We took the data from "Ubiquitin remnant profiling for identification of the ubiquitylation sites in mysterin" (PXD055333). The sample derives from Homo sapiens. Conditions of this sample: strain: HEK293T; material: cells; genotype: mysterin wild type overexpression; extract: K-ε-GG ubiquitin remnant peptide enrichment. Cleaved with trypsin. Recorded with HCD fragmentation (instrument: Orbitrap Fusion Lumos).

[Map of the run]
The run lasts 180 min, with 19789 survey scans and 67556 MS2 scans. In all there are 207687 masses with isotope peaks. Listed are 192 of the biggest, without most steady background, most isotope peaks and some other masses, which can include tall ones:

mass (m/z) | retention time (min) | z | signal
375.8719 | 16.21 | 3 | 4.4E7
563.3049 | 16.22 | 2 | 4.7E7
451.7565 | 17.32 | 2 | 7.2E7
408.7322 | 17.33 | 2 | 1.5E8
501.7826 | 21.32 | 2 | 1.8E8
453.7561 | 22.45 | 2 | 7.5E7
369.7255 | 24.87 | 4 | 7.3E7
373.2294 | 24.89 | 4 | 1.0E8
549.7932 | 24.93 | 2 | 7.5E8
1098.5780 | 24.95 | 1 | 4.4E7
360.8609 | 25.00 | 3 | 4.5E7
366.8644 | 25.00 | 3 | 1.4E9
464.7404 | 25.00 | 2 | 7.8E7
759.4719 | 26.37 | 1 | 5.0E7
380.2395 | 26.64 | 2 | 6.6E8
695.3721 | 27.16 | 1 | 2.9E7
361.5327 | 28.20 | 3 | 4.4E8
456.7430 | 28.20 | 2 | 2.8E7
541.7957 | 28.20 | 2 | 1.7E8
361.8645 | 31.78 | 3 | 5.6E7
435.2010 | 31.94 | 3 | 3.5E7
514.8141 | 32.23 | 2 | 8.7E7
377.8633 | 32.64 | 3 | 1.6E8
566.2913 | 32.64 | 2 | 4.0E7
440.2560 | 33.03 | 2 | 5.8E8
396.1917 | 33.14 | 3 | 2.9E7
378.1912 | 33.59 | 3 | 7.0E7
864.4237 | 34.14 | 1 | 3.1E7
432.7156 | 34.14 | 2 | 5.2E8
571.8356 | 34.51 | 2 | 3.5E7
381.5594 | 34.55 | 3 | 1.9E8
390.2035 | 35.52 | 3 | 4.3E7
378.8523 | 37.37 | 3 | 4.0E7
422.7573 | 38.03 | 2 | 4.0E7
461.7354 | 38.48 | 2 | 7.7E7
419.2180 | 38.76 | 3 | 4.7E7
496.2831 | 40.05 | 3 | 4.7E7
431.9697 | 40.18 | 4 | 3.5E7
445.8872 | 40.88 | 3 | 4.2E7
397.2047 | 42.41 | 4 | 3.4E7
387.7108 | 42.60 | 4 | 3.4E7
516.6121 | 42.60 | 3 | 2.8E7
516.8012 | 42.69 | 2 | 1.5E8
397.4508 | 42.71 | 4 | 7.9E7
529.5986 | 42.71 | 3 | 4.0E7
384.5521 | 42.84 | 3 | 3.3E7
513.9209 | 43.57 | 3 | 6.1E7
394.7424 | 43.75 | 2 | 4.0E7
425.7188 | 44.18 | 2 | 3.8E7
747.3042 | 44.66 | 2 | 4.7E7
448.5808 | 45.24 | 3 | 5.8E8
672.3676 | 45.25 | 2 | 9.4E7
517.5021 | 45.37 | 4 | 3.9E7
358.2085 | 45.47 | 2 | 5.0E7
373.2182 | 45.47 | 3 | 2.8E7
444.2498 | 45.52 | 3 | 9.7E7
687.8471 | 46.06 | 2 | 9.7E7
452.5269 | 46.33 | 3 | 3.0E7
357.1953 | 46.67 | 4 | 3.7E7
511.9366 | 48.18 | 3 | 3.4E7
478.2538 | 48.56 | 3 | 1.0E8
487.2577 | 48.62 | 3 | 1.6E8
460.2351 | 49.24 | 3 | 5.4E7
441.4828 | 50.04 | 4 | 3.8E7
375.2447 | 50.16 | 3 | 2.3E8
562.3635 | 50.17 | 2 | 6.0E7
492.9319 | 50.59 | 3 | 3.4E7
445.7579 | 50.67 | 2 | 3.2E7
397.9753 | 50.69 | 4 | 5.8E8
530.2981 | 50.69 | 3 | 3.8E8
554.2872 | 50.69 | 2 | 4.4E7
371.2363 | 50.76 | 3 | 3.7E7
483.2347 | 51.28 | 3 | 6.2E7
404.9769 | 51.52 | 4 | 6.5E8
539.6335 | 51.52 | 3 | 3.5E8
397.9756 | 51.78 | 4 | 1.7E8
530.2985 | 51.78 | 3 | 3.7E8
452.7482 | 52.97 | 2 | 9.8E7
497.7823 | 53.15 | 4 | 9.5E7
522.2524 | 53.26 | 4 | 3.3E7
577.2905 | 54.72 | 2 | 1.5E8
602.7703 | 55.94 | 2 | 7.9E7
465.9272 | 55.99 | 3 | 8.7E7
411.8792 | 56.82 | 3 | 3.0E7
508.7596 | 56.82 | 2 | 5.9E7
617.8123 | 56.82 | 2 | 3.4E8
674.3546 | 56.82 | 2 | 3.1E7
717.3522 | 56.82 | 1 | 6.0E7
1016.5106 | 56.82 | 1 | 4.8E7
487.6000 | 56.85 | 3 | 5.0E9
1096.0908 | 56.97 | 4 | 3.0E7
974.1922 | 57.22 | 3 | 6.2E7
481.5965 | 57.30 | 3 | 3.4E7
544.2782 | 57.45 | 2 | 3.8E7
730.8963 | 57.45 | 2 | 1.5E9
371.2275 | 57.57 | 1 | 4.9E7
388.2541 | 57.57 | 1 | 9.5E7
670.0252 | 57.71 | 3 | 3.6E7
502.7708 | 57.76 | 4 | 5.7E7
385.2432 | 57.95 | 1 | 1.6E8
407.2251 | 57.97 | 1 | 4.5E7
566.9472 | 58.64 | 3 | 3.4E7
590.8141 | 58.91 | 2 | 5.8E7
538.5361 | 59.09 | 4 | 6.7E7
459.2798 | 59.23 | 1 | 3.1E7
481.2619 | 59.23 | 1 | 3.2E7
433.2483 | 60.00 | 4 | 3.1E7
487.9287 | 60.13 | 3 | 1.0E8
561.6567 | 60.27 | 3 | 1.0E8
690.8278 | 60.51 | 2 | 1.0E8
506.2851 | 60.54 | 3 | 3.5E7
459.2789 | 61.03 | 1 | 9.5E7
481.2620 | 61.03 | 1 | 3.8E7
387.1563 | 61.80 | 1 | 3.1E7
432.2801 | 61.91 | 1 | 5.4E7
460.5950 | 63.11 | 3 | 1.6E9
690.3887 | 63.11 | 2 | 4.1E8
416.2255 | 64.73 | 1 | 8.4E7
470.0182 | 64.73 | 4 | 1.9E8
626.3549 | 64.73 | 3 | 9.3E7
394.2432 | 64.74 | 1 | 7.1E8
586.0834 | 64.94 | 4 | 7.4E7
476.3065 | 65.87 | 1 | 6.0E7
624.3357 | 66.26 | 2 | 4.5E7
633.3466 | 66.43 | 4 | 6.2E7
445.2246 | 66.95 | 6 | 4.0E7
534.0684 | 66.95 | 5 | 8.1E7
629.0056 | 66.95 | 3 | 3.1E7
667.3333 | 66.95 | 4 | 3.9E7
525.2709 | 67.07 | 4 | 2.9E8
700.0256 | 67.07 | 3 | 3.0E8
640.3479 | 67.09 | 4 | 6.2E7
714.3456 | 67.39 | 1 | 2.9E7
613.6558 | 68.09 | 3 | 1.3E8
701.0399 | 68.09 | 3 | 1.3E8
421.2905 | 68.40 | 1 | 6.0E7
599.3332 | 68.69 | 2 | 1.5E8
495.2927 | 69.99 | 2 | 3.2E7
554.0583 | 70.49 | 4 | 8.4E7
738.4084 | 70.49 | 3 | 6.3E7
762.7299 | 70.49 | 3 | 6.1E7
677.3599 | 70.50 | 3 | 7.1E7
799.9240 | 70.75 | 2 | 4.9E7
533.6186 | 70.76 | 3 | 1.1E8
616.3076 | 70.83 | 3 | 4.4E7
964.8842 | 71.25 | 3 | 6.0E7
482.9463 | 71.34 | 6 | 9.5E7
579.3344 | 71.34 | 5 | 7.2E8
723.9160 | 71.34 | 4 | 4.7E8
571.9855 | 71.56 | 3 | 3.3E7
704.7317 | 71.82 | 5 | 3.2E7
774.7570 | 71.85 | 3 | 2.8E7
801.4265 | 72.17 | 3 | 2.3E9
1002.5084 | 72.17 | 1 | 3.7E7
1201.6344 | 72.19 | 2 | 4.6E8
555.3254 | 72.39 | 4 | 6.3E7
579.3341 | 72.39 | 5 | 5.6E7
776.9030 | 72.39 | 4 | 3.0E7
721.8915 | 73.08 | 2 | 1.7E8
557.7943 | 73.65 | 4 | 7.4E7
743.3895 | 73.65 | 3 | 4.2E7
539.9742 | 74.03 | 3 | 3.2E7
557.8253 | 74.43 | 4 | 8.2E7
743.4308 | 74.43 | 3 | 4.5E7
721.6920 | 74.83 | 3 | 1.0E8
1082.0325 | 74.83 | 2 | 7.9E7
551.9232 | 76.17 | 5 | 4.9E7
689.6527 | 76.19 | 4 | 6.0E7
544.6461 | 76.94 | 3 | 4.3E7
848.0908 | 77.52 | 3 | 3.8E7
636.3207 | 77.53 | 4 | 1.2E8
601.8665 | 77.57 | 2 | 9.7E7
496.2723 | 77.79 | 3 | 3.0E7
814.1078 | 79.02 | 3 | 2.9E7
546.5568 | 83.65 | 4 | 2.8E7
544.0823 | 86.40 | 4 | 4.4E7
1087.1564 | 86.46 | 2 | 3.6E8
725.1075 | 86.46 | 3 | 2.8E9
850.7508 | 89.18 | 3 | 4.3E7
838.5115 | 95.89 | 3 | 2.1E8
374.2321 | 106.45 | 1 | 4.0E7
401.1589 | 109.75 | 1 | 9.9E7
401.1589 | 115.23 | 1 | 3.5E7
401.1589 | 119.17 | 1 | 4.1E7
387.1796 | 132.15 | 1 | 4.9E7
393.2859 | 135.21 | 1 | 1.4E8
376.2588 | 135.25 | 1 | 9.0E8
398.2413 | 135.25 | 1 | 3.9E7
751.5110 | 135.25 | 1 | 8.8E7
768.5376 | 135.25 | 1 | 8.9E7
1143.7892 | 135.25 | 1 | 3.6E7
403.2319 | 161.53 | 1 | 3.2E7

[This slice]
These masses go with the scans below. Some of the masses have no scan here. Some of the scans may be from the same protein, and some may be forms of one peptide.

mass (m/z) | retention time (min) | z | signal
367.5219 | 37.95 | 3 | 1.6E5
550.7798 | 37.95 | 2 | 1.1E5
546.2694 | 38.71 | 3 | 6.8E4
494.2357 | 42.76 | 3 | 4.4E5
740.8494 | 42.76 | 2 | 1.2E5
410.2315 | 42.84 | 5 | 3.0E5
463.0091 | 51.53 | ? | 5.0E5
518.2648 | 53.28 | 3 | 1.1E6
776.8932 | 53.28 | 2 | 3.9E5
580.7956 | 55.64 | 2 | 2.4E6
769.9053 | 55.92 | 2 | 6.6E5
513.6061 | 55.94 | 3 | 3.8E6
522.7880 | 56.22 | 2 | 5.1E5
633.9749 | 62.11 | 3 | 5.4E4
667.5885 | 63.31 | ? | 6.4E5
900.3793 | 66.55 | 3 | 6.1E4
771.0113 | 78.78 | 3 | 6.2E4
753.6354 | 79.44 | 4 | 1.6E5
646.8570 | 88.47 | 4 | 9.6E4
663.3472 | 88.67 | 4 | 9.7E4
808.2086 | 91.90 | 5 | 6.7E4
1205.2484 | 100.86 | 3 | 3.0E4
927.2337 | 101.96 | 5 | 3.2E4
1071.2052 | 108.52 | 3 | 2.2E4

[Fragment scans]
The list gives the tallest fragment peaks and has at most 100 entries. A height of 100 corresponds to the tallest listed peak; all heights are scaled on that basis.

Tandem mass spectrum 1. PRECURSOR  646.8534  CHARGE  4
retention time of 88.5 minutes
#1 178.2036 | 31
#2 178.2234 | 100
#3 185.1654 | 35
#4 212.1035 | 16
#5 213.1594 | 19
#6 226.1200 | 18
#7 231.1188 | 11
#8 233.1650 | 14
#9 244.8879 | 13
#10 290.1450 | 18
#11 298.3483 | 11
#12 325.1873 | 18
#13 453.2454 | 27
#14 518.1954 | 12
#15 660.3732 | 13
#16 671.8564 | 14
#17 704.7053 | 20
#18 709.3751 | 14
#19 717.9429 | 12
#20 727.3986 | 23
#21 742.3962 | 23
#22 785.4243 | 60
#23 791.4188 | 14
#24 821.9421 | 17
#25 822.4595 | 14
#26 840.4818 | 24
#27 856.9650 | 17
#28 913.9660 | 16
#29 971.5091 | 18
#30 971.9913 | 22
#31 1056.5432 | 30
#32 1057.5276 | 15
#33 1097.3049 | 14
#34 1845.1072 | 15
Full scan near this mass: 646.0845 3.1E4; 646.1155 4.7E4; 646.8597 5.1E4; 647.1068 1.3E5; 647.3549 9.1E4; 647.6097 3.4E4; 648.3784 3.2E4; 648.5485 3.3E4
Candidate: LVFLGLDNAGK(+114.04)TTLLHMLKDDR
How sure: 0.85
Next best: something unlisted - 0.15
Peaks accounted for: y2 290.1450; y11++ 671.8564; y14++ 856.9650; y15++ 913.9660; y16++ 971.5091; y18++ 1056.5432; y18+++ 704.7053; y19+++ 742.3962; y20+++ 791.4188; b2 213.1594; a2 185.1654

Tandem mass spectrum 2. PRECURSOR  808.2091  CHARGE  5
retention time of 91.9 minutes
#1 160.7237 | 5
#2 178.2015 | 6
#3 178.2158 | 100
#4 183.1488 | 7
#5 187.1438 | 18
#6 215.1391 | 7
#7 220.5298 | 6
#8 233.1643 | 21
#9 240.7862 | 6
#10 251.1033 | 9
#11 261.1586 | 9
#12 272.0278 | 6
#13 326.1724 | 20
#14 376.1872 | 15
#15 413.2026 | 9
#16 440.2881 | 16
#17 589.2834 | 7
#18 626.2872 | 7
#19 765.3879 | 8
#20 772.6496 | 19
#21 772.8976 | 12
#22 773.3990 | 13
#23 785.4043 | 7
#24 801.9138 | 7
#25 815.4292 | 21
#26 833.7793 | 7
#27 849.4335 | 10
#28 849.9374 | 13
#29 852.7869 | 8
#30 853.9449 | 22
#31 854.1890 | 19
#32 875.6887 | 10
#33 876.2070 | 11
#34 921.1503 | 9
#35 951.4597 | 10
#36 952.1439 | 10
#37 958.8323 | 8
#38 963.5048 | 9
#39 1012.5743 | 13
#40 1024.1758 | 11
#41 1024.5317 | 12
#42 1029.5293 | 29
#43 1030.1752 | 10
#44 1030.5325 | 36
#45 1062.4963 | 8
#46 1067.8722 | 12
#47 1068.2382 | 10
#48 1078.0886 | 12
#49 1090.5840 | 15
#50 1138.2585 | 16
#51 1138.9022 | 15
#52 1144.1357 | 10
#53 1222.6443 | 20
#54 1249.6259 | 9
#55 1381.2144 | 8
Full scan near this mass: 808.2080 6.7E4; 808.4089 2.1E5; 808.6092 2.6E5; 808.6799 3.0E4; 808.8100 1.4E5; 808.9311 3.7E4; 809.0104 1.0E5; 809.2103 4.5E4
Candidate: IFDYSPLDPTQDFNTQMTK(+114.04)LGHGLLSGQYSKPPVK
How sure: 0.85
Next best: something unlisted - 0.15
Peaks accounted for: y4 440.2881; y10 1090.5840; y18++ 1012.5743; y19++ 1078.0886; y25+++ 963.5048; y27+++ 1029.5293; y28+++ 1067.8722; b2 261.1586; b3 376.1872; b5 626.2872; b8 951.4597; a2 233.1643; int(PLD) 326.1724; int(SPLD) 413.2026

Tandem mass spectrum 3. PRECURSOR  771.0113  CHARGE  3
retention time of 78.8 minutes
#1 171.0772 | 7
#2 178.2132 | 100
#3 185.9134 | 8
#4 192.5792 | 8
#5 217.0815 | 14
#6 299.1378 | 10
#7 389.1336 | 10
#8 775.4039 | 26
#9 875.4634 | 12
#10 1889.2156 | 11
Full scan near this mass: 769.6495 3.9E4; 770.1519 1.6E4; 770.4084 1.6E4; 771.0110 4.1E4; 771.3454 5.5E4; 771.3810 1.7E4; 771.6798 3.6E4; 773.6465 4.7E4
Candidate: TDGDYYTLDDMFVSK(+114.04)AAER
How sure: 0.60
Next best: something unlisted - 0.40
Peaks accounted for: y6 775.4039; b2 217.0815; b4 389.1336

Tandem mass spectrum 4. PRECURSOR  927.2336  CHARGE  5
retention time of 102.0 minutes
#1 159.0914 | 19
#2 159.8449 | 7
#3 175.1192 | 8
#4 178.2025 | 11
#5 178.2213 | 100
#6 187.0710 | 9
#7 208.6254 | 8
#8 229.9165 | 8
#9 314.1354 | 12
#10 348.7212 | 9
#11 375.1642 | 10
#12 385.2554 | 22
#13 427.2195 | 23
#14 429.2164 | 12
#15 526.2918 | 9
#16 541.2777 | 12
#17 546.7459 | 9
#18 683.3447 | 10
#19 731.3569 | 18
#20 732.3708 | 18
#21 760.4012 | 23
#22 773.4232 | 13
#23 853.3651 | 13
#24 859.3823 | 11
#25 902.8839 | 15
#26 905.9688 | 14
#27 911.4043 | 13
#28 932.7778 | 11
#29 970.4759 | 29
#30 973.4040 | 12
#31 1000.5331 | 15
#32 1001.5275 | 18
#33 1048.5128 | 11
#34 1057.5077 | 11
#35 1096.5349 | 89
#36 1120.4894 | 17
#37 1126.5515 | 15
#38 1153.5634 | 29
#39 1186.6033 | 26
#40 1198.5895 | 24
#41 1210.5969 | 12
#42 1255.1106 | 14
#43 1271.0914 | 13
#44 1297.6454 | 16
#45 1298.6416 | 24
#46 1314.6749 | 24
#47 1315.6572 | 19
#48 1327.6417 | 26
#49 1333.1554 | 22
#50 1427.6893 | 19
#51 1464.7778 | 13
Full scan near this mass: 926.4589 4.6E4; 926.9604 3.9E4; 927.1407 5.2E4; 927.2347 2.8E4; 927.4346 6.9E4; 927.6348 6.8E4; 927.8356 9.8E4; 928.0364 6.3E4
Candidate: no reliable match

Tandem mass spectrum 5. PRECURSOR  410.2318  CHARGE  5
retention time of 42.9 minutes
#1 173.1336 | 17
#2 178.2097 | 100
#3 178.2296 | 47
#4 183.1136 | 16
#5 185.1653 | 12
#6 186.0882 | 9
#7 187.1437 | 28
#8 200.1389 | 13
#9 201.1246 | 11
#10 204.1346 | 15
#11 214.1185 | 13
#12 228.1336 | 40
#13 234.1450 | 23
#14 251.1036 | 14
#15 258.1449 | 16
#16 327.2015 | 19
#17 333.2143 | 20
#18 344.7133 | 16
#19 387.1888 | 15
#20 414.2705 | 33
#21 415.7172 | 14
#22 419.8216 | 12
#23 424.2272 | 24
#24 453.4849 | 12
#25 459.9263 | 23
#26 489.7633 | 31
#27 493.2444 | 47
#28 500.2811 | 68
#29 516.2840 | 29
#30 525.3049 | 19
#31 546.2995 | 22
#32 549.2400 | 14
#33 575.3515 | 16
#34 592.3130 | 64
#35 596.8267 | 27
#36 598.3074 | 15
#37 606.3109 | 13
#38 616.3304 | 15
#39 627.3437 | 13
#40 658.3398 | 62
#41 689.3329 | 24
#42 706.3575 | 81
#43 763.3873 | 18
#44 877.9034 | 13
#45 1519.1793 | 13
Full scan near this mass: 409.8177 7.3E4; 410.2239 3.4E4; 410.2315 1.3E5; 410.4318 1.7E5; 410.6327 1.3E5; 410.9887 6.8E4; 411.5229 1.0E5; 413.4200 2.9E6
Candidate: not identified

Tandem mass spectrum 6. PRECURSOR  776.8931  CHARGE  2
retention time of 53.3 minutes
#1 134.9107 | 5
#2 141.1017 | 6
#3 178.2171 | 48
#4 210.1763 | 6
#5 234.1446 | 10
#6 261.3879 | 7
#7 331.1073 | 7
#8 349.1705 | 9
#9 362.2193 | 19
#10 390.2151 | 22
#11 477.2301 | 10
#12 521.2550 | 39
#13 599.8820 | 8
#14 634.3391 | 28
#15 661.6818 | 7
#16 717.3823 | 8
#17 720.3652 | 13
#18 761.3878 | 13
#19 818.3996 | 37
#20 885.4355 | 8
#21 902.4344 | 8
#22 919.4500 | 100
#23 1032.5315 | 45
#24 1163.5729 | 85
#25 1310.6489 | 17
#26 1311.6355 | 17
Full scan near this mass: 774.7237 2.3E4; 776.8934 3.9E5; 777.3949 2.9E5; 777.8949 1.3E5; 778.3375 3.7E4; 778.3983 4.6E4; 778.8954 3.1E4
Candidate: K(+114.04)FMITGGNLQDSK
How sure: 0.99
Peaks accounted for: y2 234.1446; y3 349.1705; y4 477.2301; y7 761.3878; y8 818.3996; y9 919.4500; y10 1032.5315; y11 1163.5729; y12 1310.6489; b2 390.2151; b3 521.2550; b4 634.3391; b5-H2O 717.3823; a2 362.2193

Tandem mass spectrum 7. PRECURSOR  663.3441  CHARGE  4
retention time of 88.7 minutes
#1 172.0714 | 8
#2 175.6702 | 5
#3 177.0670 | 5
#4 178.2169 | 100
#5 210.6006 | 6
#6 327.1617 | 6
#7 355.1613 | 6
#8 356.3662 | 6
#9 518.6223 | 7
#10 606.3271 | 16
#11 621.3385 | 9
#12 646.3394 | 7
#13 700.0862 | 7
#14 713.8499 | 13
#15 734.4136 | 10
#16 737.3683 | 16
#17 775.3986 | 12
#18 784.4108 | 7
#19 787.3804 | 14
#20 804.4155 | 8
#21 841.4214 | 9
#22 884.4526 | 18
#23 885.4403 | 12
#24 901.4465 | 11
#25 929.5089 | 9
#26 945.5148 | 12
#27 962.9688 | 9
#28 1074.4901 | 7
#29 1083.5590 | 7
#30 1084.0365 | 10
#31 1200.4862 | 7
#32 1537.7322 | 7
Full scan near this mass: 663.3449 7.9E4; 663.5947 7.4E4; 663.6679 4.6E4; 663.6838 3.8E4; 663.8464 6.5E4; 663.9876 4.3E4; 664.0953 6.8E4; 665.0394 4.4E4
Candidate: GNVTLK(+114.04)ELNARPMEVFMC(+57.02)SVLK
How sure: 0.90
Peaks accounted for: y5 606.3271; y6 737.3683; y7 884.4526; y14++ 841.4214; b2 172.0714; b9 1083.5590; y13-H2O++ 775.3986; b4-NH3 355.1613

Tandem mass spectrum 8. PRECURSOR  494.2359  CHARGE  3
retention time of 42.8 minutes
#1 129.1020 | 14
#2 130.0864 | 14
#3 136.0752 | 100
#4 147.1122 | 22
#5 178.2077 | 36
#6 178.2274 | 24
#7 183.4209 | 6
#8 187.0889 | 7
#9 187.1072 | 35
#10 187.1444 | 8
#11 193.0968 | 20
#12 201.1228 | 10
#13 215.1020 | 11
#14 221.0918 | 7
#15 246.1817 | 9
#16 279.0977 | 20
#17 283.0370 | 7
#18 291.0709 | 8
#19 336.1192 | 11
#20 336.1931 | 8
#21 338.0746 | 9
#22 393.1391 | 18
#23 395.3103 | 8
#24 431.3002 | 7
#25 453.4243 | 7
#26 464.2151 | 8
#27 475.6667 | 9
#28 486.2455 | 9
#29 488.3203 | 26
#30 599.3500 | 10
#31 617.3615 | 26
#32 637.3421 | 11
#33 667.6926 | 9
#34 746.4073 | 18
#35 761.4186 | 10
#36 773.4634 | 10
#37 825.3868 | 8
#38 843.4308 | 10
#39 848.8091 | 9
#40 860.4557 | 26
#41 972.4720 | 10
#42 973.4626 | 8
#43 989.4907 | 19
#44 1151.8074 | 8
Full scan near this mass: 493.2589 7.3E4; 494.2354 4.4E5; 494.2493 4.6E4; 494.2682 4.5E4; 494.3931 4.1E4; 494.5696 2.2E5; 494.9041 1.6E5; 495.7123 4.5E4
Candidate: GGYDVENEEK(+114.04)VK
How sure: 0.99
Peaks accounted for: y1 147.1122; y2 246.1817; y3 488.3203; y4 617.3615; y5 746.4073; y6 860.4557; y7 989.4907; b4 393.1391; y1-H2O 129.1020; y1-NH3 130.0864; y4-H2O 599.3500; y6-NH3 843.4308; y7-NH3 972.4720; y7-H2O++ 486.2455; int(DV-CO) 187.1072; int(GY-CO) 193.0968; int(DV) 215.1020; int(GY) 221.0918; int(YD) 279.0977; int(GYD) 336.1192; Imm-Y 136.0752

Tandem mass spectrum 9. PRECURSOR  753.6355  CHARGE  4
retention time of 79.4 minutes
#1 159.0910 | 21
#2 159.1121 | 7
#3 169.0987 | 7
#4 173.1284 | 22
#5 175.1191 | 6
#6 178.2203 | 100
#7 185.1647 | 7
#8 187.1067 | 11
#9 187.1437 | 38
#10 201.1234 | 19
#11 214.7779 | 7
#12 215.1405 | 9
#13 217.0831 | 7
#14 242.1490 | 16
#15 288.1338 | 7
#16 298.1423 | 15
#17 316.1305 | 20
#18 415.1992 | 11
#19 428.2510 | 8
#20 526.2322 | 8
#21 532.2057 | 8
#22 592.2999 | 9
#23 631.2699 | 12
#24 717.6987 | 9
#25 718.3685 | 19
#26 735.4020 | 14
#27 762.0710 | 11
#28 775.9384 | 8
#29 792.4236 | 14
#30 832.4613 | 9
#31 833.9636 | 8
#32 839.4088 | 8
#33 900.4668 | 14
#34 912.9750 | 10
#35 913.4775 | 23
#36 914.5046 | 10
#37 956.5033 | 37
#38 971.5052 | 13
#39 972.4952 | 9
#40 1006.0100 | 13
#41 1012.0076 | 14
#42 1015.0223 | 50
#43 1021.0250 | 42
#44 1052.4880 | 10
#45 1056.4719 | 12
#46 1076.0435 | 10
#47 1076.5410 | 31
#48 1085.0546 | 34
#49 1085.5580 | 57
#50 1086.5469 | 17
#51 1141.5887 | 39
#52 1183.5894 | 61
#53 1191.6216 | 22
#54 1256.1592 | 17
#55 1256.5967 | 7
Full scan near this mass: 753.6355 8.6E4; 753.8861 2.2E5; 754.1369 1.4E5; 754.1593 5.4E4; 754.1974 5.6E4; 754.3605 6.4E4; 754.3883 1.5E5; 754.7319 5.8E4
Candidate: VSEWEVIQESGTKLK(+114.04)PMYGPGYTGLK
How sure: 0.55
Next best: VSEWEVIQESGTK(+114.04)LKPMYGPGYTGLK - 0.45
Peaks accounted for under the best match: y3++ 159.1121; y7 735.4020; y8 792.4236; y10 1086.5469; y11 1183.5894; y11++ 592.2999; y14++ 833.9636; y16++ 912.9750; y17++ 956.5033; y18++ 1021.0250; y19++ 1085.0546; y20++ 1141.5887; y25+++ 971.5052; b2 187.1067; b5 631.2699; y4-NH3++ 201.1234; y7-NH3 718.3685; y18-H2O++ 1012.0076; y19-H2O++ 1076.0435; y19-NH3++ 1076.5410; b2-H2O 169.0987; b3-H2O 298.1423; int(SE) 217.0831; int(IQ) 242.1490; int(EW-CO) 288.1338; int(EW) 316.1305; int(WEV) 415.1992; int(SEWE) 532.2057; Imm-W 159.0910; y19++ isotope 1085.5580

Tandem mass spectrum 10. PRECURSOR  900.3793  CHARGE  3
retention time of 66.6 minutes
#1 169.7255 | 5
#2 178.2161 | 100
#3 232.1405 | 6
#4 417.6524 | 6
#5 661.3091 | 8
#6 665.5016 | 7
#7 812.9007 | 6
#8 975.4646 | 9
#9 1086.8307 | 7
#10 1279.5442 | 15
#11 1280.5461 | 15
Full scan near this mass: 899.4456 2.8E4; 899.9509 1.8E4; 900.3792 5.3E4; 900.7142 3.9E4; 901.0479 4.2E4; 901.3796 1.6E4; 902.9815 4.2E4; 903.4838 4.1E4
Candidate: DC(+57.02)DSEWK(+114.04)GSQIGSC(+57.02)GTGVQWDGR
How sure: 0.60
Next best: something unlisted - 0.40
Peaks accounted for: y2 232.1405; y5 661.3091; y9 975.4646; y12 1279.5442; y12 isotope 1280.5461

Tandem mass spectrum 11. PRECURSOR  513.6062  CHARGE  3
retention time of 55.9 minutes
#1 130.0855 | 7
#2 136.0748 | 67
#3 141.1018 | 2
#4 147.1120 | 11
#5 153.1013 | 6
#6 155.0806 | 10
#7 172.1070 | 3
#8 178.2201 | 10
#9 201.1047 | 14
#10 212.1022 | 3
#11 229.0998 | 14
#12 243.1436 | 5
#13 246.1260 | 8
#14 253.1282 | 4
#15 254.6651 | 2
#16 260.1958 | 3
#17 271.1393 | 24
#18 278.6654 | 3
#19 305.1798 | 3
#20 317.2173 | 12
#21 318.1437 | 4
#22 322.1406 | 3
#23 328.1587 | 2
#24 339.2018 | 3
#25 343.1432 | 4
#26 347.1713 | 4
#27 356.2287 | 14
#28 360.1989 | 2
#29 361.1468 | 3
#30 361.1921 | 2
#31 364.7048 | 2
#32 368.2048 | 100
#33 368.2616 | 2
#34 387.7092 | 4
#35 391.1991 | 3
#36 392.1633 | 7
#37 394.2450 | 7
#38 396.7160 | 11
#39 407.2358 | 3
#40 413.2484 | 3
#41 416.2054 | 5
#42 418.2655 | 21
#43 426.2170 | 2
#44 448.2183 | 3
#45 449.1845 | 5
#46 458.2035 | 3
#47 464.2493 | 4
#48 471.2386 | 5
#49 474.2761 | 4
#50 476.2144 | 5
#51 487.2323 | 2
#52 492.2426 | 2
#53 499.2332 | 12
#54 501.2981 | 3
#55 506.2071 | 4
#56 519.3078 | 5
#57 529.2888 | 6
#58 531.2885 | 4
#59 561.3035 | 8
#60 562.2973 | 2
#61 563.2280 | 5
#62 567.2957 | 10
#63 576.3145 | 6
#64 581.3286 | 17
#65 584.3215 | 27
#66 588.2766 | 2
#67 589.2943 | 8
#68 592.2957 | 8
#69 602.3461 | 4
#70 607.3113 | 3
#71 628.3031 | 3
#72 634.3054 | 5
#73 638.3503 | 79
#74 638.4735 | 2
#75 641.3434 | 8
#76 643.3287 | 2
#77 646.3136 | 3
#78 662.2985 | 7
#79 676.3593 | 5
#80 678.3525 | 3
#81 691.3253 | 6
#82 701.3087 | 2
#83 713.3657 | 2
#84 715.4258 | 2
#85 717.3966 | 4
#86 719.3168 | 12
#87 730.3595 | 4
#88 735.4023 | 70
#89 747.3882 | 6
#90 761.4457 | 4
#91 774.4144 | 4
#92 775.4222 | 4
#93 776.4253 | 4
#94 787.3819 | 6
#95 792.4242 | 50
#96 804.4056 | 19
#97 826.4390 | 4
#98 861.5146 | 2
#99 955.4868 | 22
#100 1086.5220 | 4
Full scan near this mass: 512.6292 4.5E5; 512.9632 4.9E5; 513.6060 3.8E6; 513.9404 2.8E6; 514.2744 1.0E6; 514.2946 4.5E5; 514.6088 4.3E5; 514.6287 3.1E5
Candidate: LK(+114.04)PMYGPGYTGLK
How sure: 0.99
Peaks accounted for: y1 147.1120; y2 260.1958; y3 317.2173; y4 418.2655; y5 581.3286; y6 638.3503; y7 735.4023; y7++ 368.2048; y8 792.4242; y8++ 396.7160; y9 955.4868; y10 1086.5220; y11++ 592.2957; y12++ 713.3657; b2 356.2287; b4 584.3215; b5 747.3882; b6 804.4056; y1-NH3 130.0855; y7-H2O 717.3966; y8-H2O 774.4144; y8-H2O++ 387.7092; b2-NH3 339.2018; b4-NH3 567.2957; b5-NH3 730.3595; b6-NH3 787.3819; int(GP) 155.0806; int(PM-CO) 201.1047; int(GPG) 212.1022; int(PM) 229.0998; int(YGP) 318.1437; int(GYT) 322.1406; int(PMY) 392.1633; int(PMYG) 449.1845; int(K(+114.04)PM) 471.2386; int(PGYTG) 476.2144; int(PGYTGL) 589.2943; int(K(+114.04)PMY) 634.3054; Imm-Y 136.0748

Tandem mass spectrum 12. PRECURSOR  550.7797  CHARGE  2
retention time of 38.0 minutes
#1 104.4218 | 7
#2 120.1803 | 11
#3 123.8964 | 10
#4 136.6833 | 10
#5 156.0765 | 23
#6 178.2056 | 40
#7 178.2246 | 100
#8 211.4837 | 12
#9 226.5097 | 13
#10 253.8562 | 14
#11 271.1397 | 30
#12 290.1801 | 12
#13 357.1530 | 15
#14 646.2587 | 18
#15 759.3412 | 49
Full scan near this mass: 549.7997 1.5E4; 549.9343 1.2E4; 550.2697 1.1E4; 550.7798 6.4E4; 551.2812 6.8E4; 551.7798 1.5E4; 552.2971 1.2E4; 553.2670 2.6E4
Candidate: VK(+114.04)LGMTNSH
How sure: 0.99
Peaks accounted for: y1 156.0765; y3 357.1530; y6 646.2587; y7 759.3412

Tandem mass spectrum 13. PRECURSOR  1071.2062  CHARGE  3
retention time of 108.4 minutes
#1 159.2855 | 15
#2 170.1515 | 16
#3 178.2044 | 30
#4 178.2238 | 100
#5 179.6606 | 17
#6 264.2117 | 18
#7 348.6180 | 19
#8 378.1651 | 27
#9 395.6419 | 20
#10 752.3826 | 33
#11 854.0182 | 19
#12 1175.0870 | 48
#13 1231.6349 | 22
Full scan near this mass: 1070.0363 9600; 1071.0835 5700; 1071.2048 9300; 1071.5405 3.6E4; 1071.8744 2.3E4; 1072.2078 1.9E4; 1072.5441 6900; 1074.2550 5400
Candidate: VDYLMQLPVAMEAATNK(+114.04)DELIAYELTR
How sure: 0.60
Next best: something unlisted - 0.40
Peaks accounted for: y6 752.3826; y20++ 1175.0870; y21++ 1231.6349; b3 378.1651

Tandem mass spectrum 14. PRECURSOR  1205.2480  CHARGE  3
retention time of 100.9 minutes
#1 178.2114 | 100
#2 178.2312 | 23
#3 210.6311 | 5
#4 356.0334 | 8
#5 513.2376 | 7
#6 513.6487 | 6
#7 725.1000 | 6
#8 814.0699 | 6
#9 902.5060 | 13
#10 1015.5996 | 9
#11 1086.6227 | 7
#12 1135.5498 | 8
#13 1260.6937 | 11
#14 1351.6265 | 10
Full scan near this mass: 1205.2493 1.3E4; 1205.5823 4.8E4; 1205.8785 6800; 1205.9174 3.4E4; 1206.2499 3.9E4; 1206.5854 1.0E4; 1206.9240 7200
Candidate: IPFSAC(+57.02)LQAFSEPENVDDFWSSALQAK(+114.04)SAGVK
How sure: 0.55
Next best: something unlisted - 0.45
Peaks accounted for: y8 902.5060; y9 1015.5996; y10 1086.6227; y12 1260.6937; b10 1135.5498; b12 1351.6265

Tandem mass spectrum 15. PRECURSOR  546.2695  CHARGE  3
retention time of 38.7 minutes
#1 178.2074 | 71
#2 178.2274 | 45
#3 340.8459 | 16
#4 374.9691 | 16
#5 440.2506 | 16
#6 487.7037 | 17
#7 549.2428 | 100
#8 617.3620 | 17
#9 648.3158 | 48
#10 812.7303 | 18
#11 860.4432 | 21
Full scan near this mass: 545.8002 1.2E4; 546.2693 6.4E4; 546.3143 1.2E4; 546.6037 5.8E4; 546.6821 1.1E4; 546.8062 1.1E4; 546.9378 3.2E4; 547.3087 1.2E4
Compared with scan 8, this peptide measures about 156.10 Da heavier. Recurring here: that scan's y4 and y6. Shifted by that mass: scan 8's b4 to 549.2428 (b5 here).
Candidate: RGGYDVENEEK(+114.04)VK
How sure: 0.85
Next best: RGGYDVENEEKVK(+114.04) - 0.05
Peaks accounted for under the best match: y4 617.3620; y6 860.4432; b5 549.2428; b6 648.3158

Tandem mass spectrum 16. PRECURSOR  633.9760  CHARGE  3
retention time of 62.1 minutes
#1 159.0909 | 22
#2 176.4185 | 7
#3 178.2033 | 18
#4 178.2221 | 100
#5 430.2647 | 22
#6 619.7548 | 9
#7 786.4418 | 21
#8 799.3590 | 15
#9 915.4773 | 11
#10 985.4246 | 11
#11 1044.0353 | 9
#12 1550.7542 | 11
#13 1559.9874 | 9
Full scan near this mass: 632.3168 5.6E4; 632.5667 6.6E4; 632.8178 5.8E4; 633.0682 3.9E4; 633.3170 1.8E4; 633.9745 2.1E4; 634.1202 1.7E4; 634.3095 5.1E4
Candidate: K(+114.04)QDPDTWENELPVSK
How sure: 0.90
Peaks accounted for: y4 430.2647; y7 786.4418; y8 915.4773; b6 799.3590; b7 985.4246; Imm-W 159.0909

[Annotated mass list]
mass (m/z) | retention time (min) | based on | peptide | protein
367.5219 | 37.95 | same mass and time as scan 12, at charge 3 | VK(+114.04)LGMTNSH | HBEGF
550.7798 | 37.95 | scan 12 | VK(+114.04)LGMTNSH | HBEGF
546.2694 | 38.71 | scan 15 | RGGYDVENEEK(+114.04)VK (site uncertain) | HBEGF
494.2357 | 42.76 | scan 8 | GGYDVENEEK(+114.04)VK | HBEGF
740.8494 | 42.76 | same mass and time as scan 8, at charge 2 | GGYDVENEEK(+114.04)VK | HBEGF
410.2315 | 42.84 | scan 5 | not assigned | -
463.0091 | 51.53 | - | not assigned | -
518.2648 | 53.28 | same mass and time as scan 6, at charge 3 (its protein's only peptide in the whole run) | K(+114.04)FMITGGNLQDSK | TATDN1 (rests on one peptide)
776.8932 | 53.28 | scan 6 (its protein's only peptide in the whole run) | K(+114.04)FMITGGNLQDSK | TATDN1 (rests on one peptide)
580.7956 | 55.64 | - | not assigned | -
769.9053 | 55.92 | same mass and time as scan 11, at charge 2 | LK(+114.04)PMYGPGYTGLK | USP13
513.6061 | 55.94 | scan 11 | LK(+114.04)PMYGPGYTGLK | USP13
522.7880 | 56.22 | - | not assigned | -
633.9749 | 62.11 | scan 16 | K(+114.04)QDPDTWENELPVSK | USP13
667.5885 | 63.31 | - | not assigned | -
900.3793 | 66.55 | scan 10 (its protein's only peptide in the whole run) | DC(+57.02)DSEWK(+114.04)GSQIGSC(+57.02)GTGVQWDGR (uncertain) | LCMT2, if the peptide is right (rests on one peptide)
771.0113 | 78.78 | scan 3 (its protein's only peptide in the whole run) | TDGDYYTLDDMFVSK(+114.04)AAER (uncertain) | CWF19L2, if the peptide is right (rests on one peptide)
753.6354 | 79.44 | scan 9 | VSEWEVIQESGTKLK(+114.04)PMYGPGYTGLK (site uncertain) | USP13
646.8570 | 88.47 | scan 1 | LVFLGLDNAGK(+114.04)TTLLHMLKDDR | SAR1A (or a close relative)
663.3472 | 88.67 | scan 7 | GNVTLK(+114.04)ELNARPMEVFMC(+57.02)SVLK | SAR1A
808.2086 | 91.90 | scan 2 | IFDYSPLDPTQDFNTQMTK(+114.04)LGHGLLSGQYSKPPVK | USP13
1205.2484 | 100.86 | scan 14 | IPFSAC(+57.02)LQAFSEPENVDDFWSSALQAK(+114.04)SAGVK (uncertain) | USP13, if the peptide is right
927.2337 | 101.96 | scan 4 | not assigned | -
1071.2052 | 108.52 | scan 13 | VDYLMQLPVAMEAATNK(+114.04)DELIAYELTR (uncertain) | USP13, if the peptide is right

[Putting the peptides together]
- Scans 1 and 7: 2 peptides of Small COPII coat GTPase SAR1A (SAR1A, Q9NR31). These scans cover residues 28-49 and 161-182 of its 198 residues. 1 of the peptides could also come from a close relative.
- Scans 2, 9, 11 and 16: 4 peptides of Ubiquitin carboxyl-terminal hydrolase 13 (USP13, Q92995). These scans cover residues 176-190, 314-339 and 371-405 of its 863 residues. Scans 13 and 14 may belong here too.
- Scans 8, 12 and 15: 3 peptides of Proheparin-binding EGF-like growth factor (HBEGF, Q99075). These scans cover residues 189-208 of its 208 residues.